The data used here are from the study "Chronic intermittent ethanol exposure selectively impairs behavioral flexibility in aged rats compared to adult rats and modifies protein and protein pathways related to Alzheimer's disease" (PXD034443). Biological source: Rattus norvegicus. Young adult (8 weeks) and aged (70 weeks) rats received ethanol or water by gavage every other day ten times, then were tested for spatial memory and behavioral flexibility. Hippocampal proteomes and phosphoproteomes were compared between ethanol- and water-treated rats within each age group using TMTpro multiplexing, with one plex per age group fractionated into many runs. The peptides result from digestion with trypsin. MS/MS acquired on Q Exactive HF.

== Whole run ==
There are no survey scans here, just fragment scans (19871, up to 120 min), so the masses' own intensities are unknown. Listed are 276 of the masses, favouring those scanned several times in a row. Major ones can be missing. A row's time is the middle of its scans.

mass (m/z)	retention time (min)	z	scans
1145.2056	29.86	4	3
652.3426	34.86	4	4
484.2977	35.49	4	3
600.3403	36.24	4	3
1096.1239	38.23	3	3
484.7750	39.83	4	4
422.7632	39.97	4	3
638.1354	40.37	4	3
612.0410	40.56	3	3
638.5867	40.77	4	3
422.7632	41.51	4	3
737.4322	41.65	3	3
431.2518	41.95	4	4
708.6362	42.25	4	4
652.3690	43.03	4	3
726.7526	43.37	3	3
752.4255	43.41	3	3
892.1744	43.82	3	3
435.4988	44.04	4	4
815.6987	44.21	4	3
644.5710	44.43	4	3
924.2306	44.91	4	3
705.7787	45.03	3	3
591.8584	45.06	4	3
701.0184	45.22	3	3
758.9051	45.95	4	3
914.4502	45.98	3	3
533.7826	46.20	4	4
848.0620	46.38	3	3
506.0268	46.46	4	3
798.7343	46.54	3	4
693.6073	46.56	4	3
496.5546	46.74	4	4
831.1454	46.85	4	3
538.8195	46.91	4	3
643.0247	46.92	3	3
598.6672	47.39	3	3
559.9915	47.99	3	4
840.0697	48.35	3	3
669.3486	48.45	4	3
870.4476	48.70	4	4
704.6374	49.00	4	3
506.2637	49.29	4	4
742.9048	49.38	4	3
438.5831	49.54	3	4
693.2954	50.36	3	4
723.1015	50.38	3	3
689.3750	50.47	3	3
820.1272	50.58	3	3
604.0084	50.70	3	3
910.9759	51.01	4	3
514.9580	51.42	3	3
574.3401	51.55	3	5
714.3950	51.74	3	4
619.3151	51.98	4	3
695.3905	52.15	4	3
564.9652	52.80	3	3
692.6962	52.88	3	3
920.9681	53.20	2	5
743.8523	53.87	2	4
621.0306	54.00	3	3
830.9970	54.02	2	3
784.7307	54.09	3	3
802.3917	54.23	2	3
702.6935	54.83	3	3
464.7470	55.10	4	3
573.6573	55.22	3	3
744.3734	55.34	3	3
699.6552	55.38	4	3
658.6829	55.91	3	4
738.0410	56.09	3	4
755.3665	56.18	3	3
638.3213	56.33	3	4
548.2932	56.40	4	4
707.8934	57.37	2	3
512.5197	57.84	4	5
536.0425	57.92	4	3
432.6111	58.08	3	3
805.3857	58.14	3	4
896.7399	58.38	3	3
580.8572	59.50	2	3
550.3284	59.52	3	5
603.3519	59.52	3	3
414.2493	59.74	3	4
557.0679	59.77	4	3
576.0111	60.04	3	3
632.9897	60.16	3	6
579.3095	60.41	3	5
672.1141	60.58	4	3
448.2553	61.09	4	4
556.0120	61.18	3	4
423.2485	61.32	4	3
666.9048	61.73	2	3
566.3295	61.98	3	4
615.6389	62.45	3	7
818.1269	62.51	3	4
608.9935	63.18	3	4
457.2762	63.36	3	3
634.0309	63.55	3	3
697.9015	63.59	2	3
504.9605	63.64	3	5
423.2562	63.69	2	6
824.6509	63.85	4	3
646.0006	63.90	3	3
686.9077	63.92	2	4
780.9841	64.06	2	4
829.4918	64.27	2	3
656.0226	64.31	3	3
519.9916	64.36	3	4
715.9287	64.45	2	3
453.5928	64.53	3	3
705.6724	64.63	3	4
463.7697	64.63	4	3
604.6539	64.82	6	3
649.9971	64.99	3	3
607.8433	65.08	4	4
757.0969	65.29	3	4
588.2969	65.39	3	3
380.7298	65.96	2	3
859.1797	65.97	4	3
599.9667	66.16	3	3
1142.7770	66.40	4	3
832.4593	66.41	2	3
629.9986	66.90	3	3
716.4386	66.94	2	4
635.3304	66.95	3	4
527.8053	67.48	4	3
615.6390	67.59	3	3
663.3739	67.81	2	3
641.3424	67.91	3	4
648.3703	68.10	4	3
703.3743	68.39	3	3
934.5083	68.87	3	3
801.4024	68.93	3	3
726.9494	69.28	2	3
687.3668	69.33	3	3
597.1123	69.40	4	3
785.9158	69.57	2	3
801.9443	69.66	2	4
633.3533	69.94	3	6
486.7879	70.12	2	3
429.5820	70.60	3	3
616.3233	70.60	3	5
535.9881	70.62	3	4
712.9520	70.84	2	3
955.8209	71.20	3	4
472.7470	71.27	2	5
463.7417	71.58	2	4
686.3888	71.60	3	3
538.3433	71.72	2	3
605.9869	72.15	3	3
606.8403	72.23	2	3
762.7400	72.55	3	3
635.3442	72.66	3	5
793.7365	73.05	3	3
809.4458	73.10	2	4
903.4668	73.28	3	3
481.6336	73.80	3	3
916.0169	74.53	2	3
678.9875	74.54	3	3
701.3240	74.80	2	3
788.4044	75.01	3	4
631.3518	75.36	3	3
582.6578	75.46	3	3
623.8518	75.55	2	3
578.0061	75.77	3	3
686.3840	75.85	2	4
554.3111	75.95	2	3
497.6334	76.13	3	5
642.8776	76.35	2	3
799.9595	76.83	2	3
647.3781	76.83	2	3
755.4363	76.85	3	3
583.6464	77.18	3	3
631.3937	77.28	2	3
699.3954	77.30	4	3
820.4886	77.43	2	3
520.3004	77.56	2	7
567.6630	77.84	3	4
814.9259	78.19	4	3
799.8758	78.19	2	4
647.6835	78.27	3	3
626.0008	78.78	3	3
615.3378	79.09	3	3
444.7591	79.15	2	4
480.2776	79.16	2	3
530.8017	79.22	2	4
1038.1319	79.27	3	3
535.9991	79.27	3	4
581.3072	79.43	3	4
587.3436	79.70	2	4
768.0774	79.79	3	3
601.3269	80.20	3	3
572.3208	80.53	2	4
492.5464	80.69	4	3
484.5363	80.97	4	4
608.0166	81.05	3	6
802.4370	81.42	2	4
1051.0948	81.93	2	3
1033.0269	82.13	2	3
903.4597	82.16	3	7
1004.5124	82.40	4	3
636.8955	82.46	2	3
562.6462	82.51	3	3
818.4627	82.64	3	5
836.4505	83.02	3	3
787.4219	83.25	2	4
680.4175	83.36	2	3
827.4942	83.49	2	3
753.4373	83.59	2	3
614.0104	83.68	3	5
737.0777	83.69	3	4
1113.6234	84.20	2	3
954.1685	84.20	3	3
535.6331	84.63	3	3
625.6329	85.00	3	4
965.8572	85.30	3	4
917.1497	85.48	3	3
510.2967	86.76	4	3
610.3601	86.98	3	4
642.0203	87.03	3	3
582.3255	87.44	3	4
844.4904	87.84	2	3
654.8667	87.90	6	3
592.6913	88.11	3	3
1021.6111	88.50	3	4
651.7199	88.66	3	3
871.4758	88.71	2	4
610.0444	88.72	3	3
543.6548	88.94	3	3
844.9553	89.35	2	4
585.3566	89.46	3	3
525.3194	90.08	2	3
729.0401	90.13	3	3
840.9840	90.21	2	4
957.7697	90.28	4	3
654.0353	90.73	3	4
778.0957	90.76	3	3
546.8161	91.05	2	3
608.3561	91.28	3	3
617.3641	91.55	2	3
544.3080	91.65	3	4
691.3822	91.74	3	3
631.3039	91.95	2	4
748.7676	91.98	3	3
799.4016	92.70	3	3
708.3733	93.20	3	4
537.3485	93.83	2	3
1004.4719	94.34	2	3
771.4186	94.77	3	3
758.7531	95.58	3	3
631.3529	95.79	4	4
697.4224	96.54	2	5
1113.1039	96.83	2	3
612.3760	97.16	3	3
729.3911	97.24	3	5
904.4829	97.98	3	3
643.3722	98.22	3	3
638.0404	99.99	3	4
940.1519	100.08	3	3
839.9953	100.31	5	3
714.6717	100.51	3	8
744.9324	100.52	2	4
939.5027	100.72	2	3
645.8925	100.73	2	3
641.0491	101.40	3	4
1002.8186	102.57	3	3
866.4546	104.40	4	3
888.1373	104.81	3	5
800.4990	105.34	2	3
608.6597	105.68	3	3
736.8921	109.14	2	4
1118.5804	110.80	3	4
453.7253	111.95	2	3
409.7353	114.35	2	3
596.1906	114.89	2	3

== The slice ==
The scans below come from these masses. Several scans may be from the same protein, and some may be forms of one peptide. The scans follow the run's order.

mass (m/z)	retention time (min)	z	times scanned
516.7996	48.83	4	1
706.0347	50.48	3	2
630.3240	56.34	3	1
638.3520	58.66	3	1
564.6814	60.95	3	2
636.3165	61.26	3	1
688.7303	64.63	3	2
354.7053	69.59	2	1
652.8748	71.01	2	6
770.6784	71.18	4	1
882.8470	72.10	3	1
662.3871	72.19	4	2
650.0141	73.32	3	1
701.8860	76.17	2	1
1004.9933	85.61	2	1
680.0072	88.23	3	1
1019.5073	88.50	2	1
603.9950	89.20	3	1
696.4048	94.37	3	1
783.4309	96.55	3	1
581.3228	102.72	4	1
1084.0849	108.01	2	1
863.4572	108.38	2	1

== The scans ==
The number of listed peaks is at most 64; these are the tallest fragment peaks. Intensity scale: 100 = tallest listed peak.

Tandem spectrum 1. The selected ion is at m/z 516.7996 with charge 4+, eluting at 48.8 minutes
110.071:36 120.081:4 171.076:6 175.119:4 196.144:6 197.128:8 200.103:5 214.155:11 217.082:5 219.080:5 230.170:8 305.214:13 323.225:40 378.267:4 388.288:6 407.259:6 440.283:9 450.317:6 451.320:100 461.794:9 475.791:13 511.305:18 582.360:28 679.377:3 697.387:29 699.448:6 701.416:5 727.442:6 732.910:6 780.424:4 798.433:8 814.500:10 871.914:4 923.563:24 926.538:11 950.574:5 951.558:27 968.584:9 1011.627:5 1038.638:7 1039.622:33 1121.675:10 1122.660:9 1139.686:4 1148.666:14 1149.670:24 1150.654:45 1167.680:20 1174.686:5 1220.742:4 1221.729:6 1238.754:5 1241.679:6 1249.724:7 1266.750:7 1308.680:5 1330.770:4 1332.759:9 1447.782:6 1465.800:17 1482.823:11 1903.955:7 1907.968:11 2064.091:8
Fragment ions: immonium H (110.071), internal-AQ (200.103), internal-TD (217.082), tag ion (305.214), y1 (451.320), b6-H2O++ (475.791), b7-H2O++ (511.305), y2 (582.360), y3-H2O (679.377), y3 (697.387), b4-NH3 (701.416), b11-H2O++ (732.910), y4-H2O (780.424), y4 (798.433), b5-NH3 (814.500), b6-H2O (950.574), b6-NH3 (951.558), b6 (968.584), a7 (1011.627), b7 (1039.622), a8 (1139.686), b8-H2O (1149.670), b8-NH3 (1150.654), b8 (1167.680), a9 (1238.754), b9-NH3 (1249.724), b9 (1266.750), y10 (1447.782), b11-NH3 (1465.800), b11 (1482.823)
Sequences that fit: {"(+304.21)-QIATLHAQVTDMK(+304.21)": "high"}
From: Myosin-9 (Myh9, Q62812)

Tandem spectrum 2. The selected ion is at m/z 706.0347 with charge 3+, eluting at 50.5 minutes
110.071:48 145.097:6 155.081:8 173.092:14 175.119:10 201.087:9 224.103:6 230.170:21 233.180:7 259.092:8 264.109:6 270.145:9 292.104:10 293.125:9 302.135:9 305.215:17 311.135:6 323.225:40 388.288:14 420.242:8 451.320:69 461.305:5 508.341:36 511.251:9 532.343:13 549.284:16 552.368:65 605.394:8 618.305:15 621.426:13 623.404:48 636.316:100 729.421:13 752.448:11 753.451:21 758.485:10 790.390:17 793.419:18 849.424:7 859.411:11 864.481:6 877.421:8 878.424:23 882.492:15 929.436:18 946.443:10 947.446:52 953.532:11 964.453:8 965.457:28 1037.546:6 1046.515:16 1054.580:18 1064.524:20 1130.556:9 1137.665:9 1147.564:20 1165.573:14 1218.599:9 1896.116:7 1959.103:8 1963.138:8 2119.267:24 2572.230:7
Fragment ions: internal-TAE (302.135), tag ion (305.215), b1 (420.242), y1 (451.320), b2 (549.284), y2 (552.368), y3-H2O (605.394), b3-H2O (618.305), y3 (623.404), b3 (636.316), y4 (752.448), b5 (790.390), a6 (849.424), b6-H2O (859.411), b6 (877.421), b7-H2O (946.443), b7 (964.453)
Sequences that fit: {"(+304.21)-DESPGSSVTAEEATK(+304.21)": "high"}
From: X-ray repair cross complementing 5 (Xrcc5, A0ABK0LB79)

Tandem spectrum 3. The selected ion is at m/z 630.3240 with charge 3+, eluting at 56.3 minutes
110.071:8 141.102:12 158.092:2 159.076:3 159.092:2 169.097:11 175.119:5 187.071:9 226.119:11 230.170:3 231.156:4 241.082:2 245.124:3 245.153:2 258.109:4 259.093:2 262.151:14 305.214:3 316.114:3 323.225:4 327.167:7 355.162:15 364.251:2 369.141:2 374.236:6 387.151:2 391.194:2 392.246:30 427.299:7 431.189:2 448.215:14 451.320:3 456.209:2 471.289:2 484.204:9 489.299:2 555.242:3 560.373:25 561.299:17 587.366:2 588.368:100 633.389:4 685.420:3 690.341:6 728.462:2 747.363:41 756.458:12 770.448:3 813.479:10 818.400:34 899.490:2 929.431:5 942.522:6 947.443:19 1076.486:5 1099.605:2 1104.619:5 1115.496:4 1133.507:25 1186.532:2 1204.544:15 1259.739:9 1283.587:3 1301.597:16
Fragment ions: internal-PA-CO (141.102), y1-NH3 (158.092), internal-GE-CO (159.076), internal-PA (169.097), y1 (175.119), internal-GE (187.071), internal-PAG (226.119), internal-EE-H2O (241.082), y2-NH3 (245.124), internal-AGE (258.109), internal-EE (259.093), y2 (262.151), tag ion (305.214), internal-GEE (316.114), internal-PAGE (355.162), a1 (364.251), internal-AGEE (387.151), y3 (391.194), b1 (392.246), y4-NH3 (431.189), y4 (448.215), b2-H2O (471.289), internal-PAGEE (484.204), b2 (489.299), internal-PAGEEA (555.242), a3 (560.373), y5 (561.299), b3 (588.368), b4 (685.420), y6 (690.341), a5 (728.462), y7 (747.363), b5 (756.458), b6 (813.479), y8 (818.400), y9-H2O (929.431), b7 (942.522), y9 (947.443), y10 (1076.486), y11-H2O (1115.496), y11 (1133.507), y12-H2O (1186.532), y12 (1204.544), y13-H2O (1283.587), y13 (1301.597)
Sequences that fit: {"(+304.21)-SPVPAGEEAGELGESR": "high"}
From: VPS39 subunit of HOPS complex (Vps39, A0A0G2KA50)

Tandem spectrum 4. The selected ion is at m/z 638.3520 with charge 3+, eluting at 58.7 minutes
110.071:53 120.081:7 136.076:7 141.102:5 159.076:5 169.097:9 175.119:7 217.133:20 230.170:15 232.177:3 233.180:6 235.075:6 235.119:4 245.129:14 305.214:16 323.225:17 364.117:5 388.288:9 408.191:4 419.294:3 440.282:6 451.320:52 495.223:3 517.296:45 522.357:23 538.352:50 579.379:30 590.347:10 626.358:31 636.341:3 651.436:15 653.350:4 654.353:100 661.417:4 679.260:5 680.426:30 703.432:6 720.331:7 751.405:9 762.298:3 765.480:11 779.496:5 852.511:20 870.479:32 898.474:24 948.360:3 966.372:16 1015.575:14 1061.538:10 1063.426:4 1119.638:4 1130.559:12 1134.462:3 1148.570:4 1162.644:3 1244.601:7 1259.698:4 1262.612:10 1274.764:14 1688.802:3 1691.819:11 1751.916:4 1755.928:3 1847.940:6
Fragment ions: immonium H (110.071), immonium F (120.081), immonium Y (136.076), internal-PF-CO (217.133), internal-HP (235.119), internal-PF (245.129), tag ion (305.214), internal-PFY (408.191), y1 (451.320), internal-PFYS (495.223), b2 (517.296), y2 (538.352), a3 (626.358), b3-H2O (636.341), y3 (651.436), b3 (654.353), b4 (751.405), y4 (765.480), y5 (852.511), a5 (870.479), b5 (898.474), y6 (1015.575), b6 (1061.538), b7-H2O (1130.559), b7 (1148.570), y7 (1162.644), b8-H2O (1244.601), y8 (1259.698), b8 (1262.612)
Sequences that fit: {"(+304.21)-PDHPFYSNISK(+304.21)": "high"}
From: Phosphoglycerate mutase 1 (Pgam1, P25113)

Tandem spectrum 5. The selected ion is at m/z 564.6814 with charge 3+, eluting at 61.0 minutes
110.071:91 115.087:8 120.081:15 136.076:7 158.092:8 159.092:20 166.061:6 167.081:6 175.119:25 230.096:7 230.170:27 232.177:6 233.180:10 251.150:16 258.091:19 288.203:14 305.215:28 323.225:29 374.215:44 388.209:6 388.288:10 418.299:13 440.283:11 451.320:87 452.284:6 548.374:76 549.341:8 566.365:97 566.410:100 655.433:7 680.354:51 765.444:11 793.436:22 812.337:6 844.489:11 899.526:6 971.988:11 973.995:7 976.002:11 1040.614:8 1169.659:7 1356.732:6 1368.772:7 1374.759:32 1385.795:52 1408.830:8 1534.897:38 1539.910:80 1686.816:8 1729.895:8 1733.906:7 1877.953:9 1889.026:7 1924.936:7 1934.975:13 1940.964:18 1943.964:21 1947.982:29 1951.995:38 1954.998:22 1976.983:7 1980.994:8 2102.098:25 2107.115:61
Fragment ions: -
Sequences that fit: unidentified

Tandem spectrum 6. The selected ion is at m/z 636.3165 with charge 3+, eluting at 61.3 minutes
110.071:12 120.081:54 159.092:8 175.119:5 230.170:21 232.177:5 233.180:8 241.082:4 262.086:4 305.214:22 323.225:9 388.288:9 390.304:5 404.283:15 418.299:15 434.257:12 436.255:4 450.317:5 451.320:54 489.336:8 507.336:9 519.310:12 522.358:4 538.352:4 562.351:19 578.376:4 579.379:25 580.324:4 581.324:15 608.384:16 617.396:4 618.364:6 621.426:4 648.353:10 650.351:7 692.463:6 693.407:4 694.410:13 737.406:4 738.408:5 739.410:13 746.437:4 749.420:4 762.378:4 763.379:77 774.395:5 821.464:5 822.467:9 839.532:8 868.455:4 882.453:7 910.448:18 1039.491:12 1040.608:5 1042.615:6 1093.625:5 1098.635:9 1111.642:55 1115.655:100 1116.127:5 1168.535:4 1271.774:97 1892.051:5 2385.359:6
Fragment ions: immonium F (120.081), tag ion (305.214), b1 (404.283), y1 (451.320), b2 (519.310), y2-NH3 (562.351), y2 (579.379), b3 (648.353), y3 (739.410), b4 (763.379), y4 (868.455), a5 (882.453), b5 (910.448), b6 (1039.491), b7 (1168.535)
Sequences that fit: {"(+304.21)-VDEDFEEC(+57.02)QK(+304.21)": "high"}
From: Up-regulator of cell proliferation (Urgcp, A0A8I6AE57)

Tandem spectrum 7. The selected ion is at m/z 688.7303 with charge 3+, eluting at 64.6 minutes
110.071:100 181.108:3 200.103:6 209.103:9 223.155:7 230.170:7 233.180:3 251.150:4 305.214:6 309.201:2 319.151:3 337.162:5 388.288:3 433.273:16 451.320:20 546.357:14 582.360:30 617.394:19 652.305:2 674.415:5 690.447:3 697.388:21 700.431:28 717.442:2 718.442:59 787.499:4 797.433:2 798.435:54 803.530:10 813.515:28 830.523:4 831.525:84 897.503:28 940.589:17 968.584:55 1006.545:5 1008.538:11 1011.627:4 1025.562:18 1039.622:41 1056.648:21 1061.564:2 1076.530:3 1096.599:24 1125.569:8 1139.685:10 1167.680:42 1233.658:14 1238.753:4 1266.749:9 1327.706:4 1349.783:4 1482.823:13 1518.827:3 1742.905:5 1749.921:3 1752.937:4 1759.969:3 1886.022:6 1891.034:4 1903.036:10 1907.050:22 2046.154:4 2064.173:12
The same neutral mass as scan 1, in a different charge state, but 16 min later. Recurring here: that scan's b7, b8, b9, b11, y1, y2, y3 and y4.
Fragment ions: immonium H (110.071), internal-HA-CO (181.108), internal-AQ (200.103), internal-HA (209.103), internal-LH-CO (223.155), internal-LH (251.150), tag ion (305.214), internal-HAQ (337.162), b1 (433.273), y1 (451.320), b2 (546.357), y2 (582.360), b3 (617.394), a4 (690.447), y3 (697.388), b4-H2O (700.431), b4 (718.442), y4 (798.435), a5 (803.530), b5-H2O (813.515), b5 (831.525), y5 (897.503), a6 (940.589), b6 (968.584), y6-NH3 (1008.538), a7 (1011.627), y6 (1025.562), b7 (1039.622), y7 (1096.599), a8 (1139.685), b8 (1167.680), y8 (1233.658), a9 (1238.753), b9 (1266.749), b10-H2O (1349.783), b11 (1482.823), y11 (1518.827), precursor (2064.173)
Sequences that fit: {"(+304.21)-QIATLHAQVTDMK(+304.21)": "high"}
From: Myosin-9 (Myh9, Q62812)

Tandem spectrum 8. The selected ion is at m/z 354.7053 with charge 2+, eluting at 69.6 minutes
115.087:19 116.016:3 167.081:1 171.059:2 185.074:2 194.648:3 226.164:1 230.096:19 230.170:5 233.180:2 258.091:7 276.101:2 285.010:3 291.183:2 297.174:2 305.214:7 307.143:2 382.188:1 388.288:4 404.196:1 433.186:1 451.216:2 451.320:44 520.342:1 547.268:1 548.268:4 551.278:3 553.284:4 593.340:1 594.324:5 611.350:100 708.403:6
Fragment ions: -
Sequences that fit: not identified

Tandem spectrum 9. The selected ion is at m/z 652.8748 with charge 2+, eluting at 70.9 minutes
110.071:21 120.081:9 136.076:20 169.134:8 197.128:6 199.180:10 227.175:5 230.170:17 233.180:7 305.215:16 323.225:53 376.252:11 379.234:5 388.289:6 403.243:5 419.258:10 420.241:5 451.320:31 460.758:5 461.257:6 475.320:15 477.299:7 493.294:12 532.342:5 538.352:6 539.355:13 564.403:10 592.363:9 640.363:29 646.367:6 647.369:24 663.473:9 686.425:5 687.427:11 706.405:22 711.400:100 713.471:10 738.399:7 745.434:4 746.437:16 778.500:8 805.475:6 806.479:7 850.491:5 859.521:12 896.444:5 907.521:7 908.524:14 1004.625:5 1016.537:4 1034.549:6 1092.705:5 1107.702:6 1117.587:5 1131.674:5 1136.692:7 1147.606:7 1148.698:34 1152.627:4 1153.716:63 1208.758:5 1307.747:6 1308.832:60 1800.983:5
Fragment ions: -
Sequences that fit: not identified

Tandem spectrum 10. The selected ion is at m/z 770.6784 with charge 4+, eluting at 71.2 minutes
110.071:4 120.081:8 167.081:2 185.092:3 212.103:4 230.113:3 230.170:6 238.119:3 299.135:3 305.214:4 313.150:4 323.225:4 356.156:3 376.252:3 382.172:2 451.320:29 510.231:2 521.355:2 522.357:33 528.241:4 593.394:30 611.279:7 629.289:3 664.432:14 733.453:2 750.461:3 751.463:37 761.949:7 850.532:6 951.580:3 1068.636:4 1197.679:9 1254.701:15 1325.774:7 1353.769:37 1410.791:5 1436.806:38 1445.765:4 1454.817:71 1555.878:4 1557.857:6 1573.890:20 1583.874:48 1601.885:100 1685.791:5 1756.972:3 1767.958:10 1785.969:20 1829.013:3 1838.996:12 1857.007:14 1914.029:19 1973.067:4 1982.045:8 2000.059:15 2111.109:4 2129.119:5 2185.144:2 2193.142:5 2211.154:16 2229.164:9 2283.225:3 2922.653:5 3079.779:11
Fragment ions: immonium F (120.081), internal-PS-H2O (167.081), internal-PS (185.092), internal-QT-H2O (212.103), internal-QT (230.113), tag ion (305.214), internal-PSAG (313.150), b1 (376.252), y1 (451.320), y2 (522.357), internal-PSAGSQ (528.241), y3 (593.394), y4 (664.432), y5-H2O (733.453), y5 (751.463), y6 (850.532), y7 (951.580), b4 (1068.636), b5 (1197.679), b6 (1254.701), a7 (1325.774), b7 (1353.769), b8-H2O (1436.806), b8 (1454.817), a9 (1573.890), b9-H2O (1583.874), b9 (1601.885), b11-H2O (1767.958), b11 (1785.969), a12 (1829.013), b12-H2O (1838.996), b12 (1857.007), b13 (1914.029), b15-H2O (2111.109), b15 (2129.119)
Sequences that fit: {"(+304.21)-AMK(+304.21)EEGVTFPSAGSQTVSAAAK(+304.21)": "high"}
From: Signal transducing adapter molecule 2 (Stam2, Q5XHY7)

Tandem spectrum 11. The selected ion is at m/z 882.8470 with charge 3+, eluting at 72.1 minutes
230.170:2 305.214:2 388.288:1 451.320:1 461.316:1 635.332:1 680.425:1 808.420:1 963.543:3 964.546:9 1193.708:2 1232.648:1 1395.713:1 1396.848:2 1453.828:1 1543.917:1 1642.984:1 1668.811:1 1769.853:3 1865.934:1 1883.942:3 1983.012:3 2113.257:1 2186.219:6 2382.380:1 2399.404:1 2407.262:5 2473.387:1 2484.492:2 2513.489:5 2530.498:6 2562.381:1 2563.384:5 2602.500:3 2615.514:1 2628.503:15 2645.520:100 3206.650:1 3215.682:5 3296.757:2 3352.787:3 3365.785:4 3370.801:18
Fragment ions: tag ion (305.214), b1 (461.316), b8 (1193.708), y13 (1453.828), b16 (2113.257), y20 (2186.219), b19-H2O (2382.380), b20 (2513.489)
Sequences that fit: {"(+304.21)-RPPPSPTRPTIIRPLESSLLD": "low"}
From: Dynamin-3 (Dnm3, Q08877), if the peptide is right

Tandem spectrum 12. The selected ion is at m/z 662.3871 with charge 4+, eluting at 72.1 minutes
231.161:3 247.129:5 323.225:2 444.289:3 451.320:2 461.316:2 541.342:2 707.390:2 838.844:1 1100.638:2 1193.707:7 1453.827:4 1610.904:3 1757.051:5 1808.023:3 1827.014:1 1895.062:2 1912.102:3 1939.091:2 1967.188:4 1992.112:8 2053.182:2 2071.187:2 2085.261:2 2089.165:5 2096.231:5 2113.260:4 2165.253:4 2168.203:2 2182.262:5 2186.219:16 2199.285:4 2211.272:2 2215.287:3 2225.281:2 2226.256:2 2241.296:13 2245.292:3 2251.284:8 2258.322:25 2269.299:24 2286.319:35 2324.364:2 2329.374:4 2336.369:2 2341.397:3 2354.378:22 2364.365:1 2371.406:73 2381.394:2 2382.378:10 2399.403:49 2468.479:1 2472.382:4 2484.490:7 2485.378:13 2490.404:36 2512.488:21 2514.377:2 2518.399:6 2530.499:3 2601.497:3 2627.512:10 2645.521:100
Fragment ions: b1++ (231.161), y2 (247.129), b1 (461.316), b2-NH3 (541.342), b17++ (1100.638), b8 (1193.707), y13 (1453.827), b13-NH3 (1757.051), y16 (1808.023), y17 (1895.062), b15-NH3 (1967.188), y18 (1992.112), a16 (2085.261), y19 (2089.165), b16-NH3 (2096.231), b16 (2113.260), y20-H2O (2168.203), b17-H2O (2182.262), y20 (2186.219), b18-H2O (2269.299), b19-H2O (2382.378)
Sequences that fit: {"(+304.21)-RPPPSPTRPTIIRPLESSLLD": "fairly high"}
From: Dynamin-3 (Dnm3, Q08877)

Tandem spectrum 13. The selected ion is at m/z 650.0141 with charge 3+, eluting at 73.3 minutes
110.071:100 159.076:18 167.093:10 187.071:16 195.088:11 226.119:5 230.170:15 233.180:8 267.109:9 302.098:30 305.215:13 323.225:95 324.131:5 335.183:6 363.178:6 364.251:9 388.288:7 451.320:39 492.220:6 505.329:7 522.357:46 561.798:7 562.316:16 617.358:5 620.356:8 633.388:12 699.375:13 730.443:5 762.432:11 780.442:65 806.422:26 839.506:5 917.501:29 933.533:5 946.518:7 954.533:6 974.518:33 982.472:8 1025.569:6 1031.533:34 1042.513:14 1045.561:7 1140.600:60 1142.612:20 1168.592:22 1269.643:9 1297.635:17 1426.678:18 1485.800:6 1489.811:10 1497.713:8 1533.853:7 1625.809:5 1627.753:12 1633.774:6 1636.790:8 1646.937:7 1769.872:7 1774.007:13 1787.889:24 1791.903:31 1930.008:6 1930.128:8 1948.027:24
Fragment ions: immonium H (110.071), internal-AD-CO (159.076), internal-GH-CO (167.093), internal-AD (187.071), internal-GH (195.088), internal-PAG (226.119), internal-HE (267.109), tag ion (305.215), internal-GHE (324.131), internal-PAGH (363.178), y1 (451.320), internal-PAGHE (492.220), y2-NH3 (505.329), y2 (522.357), y3-H2O (633.388), y4-H2O (762.432), y4 (780.442), b5 (806.422), y5 (917.501), a7 (946.518), b7 (974.518), b8 (1031.533), y7 (1045.561), a9 (1140.600), y8 (1142.612), b9 (1168.592), a10 (1269.643), b10 (1297.635), b11 (1426.678), b12 (1497.713), precursor (1948.027)
Sequences that fit: {"(+304.21)-DADLSPAGHEEAK(+304.21)": "high"}
From: Phosphoglycerate mutase 1 (Pgam1, P25113)

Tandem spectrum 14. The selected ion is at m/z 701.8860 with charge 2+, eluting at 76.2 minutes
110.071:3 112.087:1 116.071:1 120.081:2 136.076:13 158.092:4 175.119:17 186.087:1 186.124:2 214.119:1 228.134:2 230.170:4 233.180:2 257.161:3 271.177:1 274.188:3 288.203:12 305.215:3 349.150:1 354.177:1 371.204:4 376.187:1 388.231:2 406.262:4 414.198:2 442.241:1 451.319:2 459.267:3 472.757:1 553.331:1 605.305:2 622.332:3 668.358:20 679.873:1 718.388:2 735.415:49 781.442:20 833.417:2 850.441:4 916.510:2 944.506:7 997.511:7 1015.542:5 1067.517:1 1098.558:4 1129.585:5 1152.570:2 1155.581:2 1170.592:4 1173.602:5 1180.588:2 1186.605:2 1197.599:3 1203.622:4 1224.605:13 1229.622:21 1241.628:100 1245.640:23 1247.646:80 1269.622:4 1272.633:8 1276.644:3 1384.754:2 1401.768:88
Fragment ions: immonium R-NH3 (112.087), immonium F (120.081), immonium Y (136.076), y1-NH3 (158.092), y1 (175.119), y2-NH3 (257.161), y2 (274.188), tag ion (305.215), internal-YAN (349.150), y3-NH3 (371.204), internal-FDL (376.187), y3 (388.231), b1 (406.262), y4-NH3 (442.241), y4 (459.267), b2 (553.331), y5-NH3 (605.305), y5 (622.332), b3 (668.358), y6-NH3 (718.388), y6 (735.415), b4 (781.442), y7-NH3 (833.417), y7 (850.441), a5 (916.510), b5 (944.506), y8 (997.511), b6 (1015.542), b7 (1129.585)
Sequences that fit: {"(+304.21)-TFDLYANVR": "high"}
From: Isocitrate dehydrogenase [NAD] subunit alpha, mitochondrial (Idh3a, Q99NA5)

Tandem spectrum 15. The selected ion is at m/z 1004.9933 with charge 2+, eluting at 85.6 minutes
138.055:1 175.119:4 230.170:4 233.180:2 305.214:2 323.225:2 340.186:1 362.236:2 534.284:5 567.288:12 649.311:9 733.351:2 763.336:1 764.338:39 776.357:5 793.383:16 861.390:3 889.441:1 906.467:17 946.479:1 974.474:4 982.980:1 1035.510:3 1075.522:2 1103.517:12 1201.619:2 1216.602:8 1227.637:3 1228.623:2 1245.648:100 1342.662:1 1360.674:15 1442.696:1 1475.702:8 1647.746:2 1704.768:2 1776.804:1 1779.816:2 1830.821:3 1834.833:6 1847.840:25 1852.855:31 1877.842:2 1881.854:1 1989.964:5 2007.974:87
Fragment ions: y1 (175.119), tag ion (305.214), internal-PLE (340.186), b1 (362.236), b3 (534.284), y5 (567.288), b4 (649.311), b5 (764.338), y7-NH3 (776.357), y7 (793.383), b6 (861.390), y8-NH3 (889.441), y8 (906.467), a7 (946.479), b7 (974.474), y9 (1035.510), a8 (1075.522), b8 (1103.517), b9 (1216.602), y11-H2O (1227.637), y11-NH3 (1228.623), y11 (1245.648), y12-H2O (1342.662), y12 (1360.674), b11 (1442.696), y13 (1475.702), y15 (1647.746)
Sequences that fit: {"(+304.21)-GGDDDPLELPEGTSFR": "high"}
From: Purine-rich element-binding protein gamma (Purg, A6IVT5)

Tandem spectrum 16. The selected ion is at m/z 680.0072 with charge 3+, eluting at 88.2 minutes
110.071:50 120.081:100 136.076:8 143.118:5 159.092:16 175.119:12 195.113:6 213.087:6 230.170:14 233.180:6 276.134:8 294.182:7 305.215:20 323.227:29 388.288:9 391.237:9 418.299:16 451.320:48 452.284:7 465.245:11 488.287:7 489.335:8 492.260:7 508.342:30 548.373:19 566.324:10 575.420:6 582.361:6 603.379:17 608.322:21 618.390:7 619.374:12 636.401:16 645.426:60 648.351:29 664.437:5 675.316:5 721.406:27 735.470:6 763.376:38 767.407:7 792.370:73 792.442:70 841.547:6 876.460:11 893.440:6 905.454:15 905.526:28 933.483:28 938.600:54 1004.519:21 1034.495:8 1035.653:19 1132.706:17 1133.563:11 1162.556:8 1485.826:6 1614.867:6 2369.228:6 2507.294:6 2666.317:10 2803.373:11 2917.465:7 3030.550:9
Fragment ions: y1 (175.119), tag ion (305.215), y4 (492.260), y6 (648.351), y7 (763.376), b4 (792.370), y8 (876.460), b5 (905.454), y9 (933.483), y10 (1004.519), b6 (1034.495), y11 (1133.563), b8 (1162.556)
Sequences that fit: {"(+304.21)-ENDEIEAGIDGVVSMR": "high"}
From: Oxaloacetate tautomerase FAHD1, mitochondrial (Fahd1, Q6AYQ8)

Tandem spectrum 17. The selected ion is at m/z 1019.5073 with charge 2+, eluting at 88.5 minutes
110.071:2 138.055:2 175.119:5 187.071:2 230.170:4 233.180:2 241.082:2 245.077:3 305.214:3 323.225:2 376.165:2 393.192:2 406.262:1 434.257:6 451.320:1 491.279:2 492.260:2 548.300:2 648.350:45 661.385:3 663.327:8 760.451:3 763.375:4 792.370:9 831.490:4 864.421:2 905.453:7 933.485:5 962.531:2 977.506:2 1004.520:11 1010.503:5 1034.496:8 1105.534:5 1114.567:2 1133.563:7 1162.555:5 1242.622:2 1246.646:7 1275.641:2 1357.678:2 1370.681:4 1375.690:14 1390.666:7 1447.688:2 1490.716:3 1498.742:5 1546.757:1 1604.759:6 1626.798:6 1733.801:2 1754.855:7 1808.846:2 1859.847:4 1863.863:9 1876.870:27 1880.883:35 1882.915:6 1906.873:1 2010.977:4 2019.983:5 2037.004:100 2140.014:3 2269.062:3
Same neutral mass as scan 16, in a different charge state and at about the same time. Recurring here: scan 16's b8, y1, y4, y6, y7, y9, y10 and y11.
Fragment ions: y1 (175.119), internal-DE (245.077), tag ion (305.214), y3-NH3 (376.165), y3 (393.192), a1 (406.262), b1 (434.257), y4 (492.260), b2 (548.300), y6 (648.350), b3 (663.327), y7 (763.375), b4 (792.370), b5 (905.453), y9 (933.485), y10 (1004.520), precursor-H2O++ (1010.503), b6 (1034.496), b7 (1105.534), y11 (1133.563), b8 (1162.555), y12 (1246.646), b9 (1275.641), y13-H2O (1357.678), y13 (1375.690), b10 (1390.666), b11 (1447.688), y14 (1490.716), b12 (1546.757), y15 (1604.759)
Sequences that fit: {"(+304.21)-ENDEIEAGIDGVVSMR": "high"}
From: Oxaloacetate tautomerase FAHD1, mitochondrial (Fahd1, Q6AYQ8)

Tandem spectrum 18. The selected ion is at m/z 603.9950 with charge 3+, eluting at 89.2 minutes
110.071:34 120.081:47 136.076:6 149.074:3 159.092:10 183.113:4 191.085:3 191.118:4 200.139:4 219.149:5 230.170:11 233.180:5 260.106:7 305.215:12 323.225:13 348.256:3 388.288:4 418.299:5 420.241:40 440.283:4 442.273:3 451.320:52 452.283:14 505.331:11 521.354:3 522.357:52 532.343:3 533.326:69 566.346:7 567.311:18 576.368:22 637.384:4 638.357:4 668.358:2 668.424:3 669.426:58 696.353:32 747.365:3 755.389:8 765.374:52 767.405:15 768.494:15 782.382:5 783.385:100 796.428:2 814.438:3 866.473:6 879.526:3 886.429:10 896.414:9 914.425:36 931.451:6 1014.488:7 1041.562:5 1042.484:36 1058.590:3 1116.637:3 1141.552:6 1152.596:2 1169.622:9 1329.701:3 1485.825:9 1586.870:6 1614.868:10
Fragment ions: immonium F (120.081), internal-MQ (260.106), tag ion (305.215), y1 (451.320), b1 (452.283), y2-NH3 (505.331), y2 (522.357), b2 (567.311), a3 (668.358), y3 (669.426), b3 (696.353), a4 (755.389), b4-H2O (765.374), y4 (768.494), b4 (783.385), y5-NH3 (879.526), a5 (886.429), b5-H2O (896.414), b5 (914.425), a6 (1014.488), b6 (1042.484), b7 (1141.552)
Sequences that fit: {"(+304.21)-FDESMQVFAK(+304.21)": "high"}
From: VPS39 subunit of HOPS complex (Vps39, A0A0G2KA50)

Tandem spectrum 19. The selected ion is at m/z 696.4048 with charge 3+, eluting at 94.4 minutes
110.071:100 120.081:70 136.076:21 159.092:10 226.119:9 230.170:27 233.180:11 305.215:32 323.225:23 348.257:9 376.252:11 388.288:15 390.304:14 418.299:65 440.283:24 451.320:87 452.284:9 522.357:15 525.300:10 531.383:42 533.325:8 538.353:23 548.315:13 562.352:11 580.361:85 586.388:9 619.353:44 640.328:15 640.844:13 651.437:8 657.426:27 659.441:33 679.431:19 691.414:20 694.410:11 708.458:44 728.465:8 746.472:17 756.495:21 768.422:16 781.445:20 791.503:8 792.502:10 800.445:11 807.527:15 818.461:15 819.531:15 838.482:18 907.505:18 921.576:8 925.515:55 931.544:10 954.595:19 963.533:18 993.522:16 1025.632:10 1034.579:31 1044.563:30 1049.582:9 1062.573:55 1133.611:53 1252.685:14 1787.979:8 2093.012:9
Fragment ions: immonium H (110.071), immonium F (120.081), tag ion (305.215), a1 (390.304), b1 (418.299), y1 (451.320), b2 (531.383), y2 (538.353), b8++ (640.844), y3 (651.437), b3 (691.414), y4 (708.458), y5 (807.527), b4 (838.482), b5-H2O (907.505), b5 (925.515), y6 (954.595), y7 (1025.632), a6 (1034.579), b6-H2O (1044.563), b6 (1062.573), b7 (1133.611)
Sequences that fit: {"(+304.21)-LLC(+57.02)FSHAFVGLSK(+304.21)": "high"}
From: Protein O-linked-mannose beta-1,4-N-acetylglucosaminyltransferase 2 (Pomgnt2, Q5NDF0)
Likely also present: (+304.21)-FLESPDFQPSIAK(+304.21) (3+, m/z 696.39): y2 (522.357), b3 (694.410), b4 (781.445), y5 (819.531), b6 (993.522)

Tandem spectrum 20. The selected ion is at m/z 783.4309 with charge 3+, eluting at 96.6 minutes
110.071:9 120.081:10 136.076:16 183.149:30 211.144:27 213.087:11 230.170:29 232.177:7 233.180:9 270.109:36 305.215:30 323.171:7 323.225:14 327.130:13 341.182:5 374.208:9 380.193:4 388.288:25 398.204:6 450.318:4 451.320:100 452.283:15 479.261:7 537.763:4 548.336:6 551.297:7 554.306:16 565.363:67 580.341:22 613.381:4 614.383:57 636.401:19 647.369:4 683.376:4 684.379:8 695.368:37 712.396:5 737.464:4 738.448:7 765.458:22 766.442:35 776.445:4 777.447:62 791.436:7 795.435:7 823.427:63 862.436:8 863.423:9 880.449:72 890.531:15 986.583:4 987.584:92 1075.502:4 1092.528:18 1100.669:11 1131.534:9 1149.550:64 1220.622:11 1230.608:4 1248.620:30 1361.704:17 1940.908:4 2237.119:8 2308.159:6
Fragment ions: immonium F (120.081), immonium Y (136.076), internal-LP-CO (183.149), internal-LP (211.144), internal-PD (213.087), internal-GPD (270.109), tag ion (305.215), internal-GPDG (327.130), internal-PLY (374.208), y1 (451.320), b1 (452.283), b2 (580.341), y2 (614.383), b3 (695.368), y3 (777.447), a4 (795.435), b4 (823.427), b5-H2O (862.436), b5-NH3 (863.423), b5 (880.449), y4 (890.531), y5 (987.584), b7-NH3 (1075.502), b7 (1092.528), y6 (1100.669), b8-H2O (1131.534), b8 (1149.550), a9 (1220.622), b9-H2O (1230.608), b9 (1248.620), b10 (1361.704)
Sequences that fit: {"(+304.21)-FQDQGPDGVLPLYYK(+304.21)": "high"}
From: Holocarboxylase synthetase (Hlcs, D4AA38)

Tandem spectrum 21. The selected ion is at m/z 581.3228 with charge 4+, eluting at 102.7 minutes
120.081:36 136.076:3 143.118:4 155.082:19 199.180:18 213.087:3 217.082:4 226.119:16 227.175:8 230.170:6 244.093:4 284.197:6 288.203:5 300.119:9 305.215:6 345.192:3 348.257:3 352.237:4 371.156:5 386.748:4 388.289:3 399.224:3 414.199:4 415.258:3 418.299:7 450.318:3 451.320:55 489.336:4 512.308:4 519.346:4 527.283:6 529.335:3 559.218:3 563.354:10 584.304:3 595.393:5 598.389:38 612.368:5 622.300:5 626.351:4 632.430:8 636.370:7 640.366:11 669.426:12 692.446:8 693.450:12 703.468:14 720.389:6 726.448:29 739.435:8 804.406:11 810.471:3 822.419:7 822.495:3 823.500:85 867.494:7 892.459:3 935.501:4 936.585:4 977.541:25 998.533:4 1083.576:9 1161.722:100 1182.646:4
Fragment ions: immonium F (120.081), internal-PG (155.082), a2 (199.180), internal-SE (217.082), internal-PGA (226.119), b2 (227.175), internal-DQ (244.093), b3 (284.197), tag ion (305.215), internal-IGLD (399.224), internal-GLDQ (414.199), y1 (451.320), b5 (512.308), y2 (598.389), a6 (612.368), b6 (640.366), y3 (669.426), y4 (726.448), b7 (739.435), b8 (810.471), y5 (823.500), b9 (867.494), y6 (936.585), b10 (998.533)
Sequences that fit: {"IIGLDQVAGMSETALPGAFK(+304.21)": "high"}
From: Myosin-9 (Myh9, Q62812)

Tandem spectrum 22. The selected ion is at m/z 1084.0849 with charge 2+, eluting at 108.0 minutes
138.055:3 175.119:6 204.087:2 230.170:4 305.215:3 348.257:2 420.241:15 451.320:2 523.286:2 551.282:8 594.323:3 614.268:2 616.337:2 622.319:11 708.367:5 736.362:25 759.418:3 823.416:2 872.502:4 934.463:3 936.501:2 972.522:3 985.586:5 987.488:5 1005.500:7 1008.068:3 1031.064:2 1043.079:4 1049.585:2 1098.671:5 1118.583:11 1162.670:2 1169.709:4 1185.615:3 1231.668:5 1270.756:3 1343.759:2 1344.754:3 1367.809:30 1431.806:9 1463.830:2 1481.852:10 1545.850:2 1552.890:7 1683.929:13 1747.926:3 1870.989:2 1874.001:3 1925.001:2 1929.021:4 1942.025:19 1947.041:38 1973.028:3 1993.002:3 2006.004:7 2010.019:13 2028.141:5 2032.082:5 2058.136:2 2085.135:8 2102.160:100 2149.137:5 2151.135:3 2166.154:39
Fragment ions: y1 (175.119), tag ion (305.215), b1 (420.241), a2 (523.286), b2 (551.282), a3 (594.323), b3 (622.319), a4 (708.367), b4 (736.362), y7-CH4SO (759.418), y7 (823.416), y8-CH4SO (872.502), b6 (934.463), y8 (936.501), y9-CH4SO (985.586), b7-H2O (987.488), b7 (1005.500), y9 (1049.585), y10-CH4SO (1098.671), b8 (1118.583), y10 (1162.670), y11-CH4SO (1169.709), b9 (1231.668), y12-CH4SO (1270.756), b10 (1344.754), y13-CH4SO (1367.809), y14-CH4SO (1481.852), y14 (1545.850), y15-CH4SO (1552.890), y16-CH4SO (1683.929), y16 (1747.926)
Sequences that fit: {"(+304.21)-DMANPTALLLSAVM(+15.99)MLR": "low", "(+304.21)-DMANPTALLLSAVMM(+15.99)LR": "low"}
Localization is not certain.
From: Isocitrate dehydrogenase [NAD] subunit alpha, mitochondrial (Idh3a, Q99NA5)

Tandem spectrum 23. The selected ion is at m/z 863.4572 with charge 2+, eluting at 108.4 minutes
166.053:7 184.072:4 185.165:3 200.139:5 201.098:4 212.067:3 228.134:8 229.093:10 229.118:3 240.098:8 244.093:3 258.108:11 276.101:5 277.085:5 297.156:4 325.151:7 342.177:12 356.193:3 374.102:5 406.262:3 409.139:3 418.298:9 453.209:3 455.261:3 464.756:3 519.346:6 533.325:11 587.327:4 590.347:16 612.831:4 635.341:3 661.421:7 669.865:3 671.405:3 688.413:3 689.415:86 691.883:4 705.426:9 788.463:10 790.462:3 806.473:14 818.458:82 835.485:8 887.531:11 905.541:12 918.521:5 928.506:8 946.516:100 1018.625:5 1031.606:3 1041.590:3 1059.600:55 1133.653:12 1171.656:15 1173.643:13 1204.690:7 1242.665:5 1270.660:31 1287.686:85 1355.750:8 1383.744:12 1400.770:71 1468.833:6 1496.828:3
Fragment ions: y1 (166.053), y2-H2O (276.101), y2-NH3 (277.085), b1 (406.262), y3 (409.139), b2 (519.346), b3 (705.426), b4-H2O (788.463), b4 (806.473), b5-H2O (887.531), b5 (905.541), b6 (1018.625), b7 (1133.653), b8 (1204.690)
Sequences that fit: {"(+304.21)-TLWTVLDAIDQM(+15.99)": "fairly high"}
From: Phosphoglycerate mutase 1 (Pgam1, P25113)

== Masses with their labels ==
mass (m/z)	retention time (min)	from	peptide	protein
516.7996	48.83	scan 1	(+304.21)-QIATLHAQVTDMK(+304.21)	Myh9
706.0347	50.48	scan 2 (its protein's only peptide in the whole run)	(+304.21)-DESPGSSVTAEEATK(+304.21)	Xrcc5 (rests on one peptide)
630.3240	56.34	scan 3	(+304.21)-SPVPAGEEAGELGESR	Vps39
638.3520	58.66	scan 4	(+304.21)-PDHPFYSNISK(+304.21)	Pgam1
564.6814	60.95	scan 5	unassigned	-
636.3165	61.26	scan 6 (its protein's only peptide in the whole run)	(+304.21)-VDEDFEEC(+57.02)QK(+304.21)	Urgcp (rests on one peptide)
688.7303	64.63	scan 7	(+304.21)-QIATLHAQVTDMK(+304.21)	Myh9
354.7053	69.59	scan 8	unassigned	-
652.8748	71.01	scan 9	unassigned	-
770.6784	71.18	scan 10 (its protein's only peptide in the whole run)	(+304.21)-AMK(+304.21)EEGVTFPSAGSQTVSAAAK(+304.21)	Stam2 (rests on one peptide)
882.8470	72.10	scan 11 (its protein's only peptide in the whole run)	(+304.21)-RPPPSPTRPTIIRPLESSLLD (uncertain)	Dnm3, if the peptide is right (rests on one peptide)
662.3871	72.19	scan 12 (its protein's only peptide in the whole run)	(+304.21)-RPPPSPTRPTIIRPLESSLLD	Dnm3 (rests on one peptide)
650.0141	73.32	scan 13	(+304.21)-DADLSPAGHEEAK(+304.21)	Pgam1
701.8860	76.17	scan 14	(+304.21)-TFDLYANVR	Idh3a
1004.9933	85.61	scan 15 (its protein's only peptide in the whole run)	(+304.21)-GGDDDPLELPEGTSFR	Purg (rests on one peptide)
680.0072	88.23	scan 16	(+304.21)-ENDEIEAGIDGVVSMR	Fahd1
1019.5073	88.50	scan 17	(+304.21)-ENDEIEAGIDGVVSMR	Fahd1
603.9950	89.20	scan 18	(+304.21)-FDESMQVFAK(+304.21)	Vps39
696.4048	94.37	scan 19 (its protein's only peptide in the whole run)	(+304.21)-LLC(+57.02)FSHAFVGLSK(+304.21)	Pomgnt2 (rests on one peptide)
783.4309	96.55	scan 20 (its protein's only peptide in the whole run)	(+304.21)-FQDQGPDGVLPLYYK(+304.21)	Hlcs (rests on one peptide)
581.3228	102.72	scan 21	IIGLDQVAGMSETALPGAFK(+304.21)	Myh9
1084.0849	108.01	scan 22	(+304.21)-DMANPTALLLSAVM(+15.99)MLR (site uncertain)	Idh3a
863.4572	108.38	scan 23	(+304.21)-TLWTVLDAIDQM(+15.99)	Pgam1

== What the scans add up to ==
- Scans 1, 7 and 21: 2 peptides of Myosin-9 (Myh9, Q62812). These scans cover residues 618-637 and 1359-1371 of its 1961 residues.
- Scans 3 and 18: 2 peptides of VPS39 subunit of HOPS complex (Vps39, A0A0G2KA50). These scans cover residues 360-369 and 644-659 of its 884 residues.
- Scans 4, 13 and 23: 3 peptides of Phosphoglycerate mutase 1 (Pgam1, P25113). These scans cover residues 27-39, 66-77 and 128-138 of its 254 residues.
- Scans 14 and 22: 2 peptides of Isocitrate dehydrogenase [NAD] subunit alpha, mitochondrial (Idh3a, Q99NA5). These scans cover residues 117-125 and 300-316 of its 366 residues.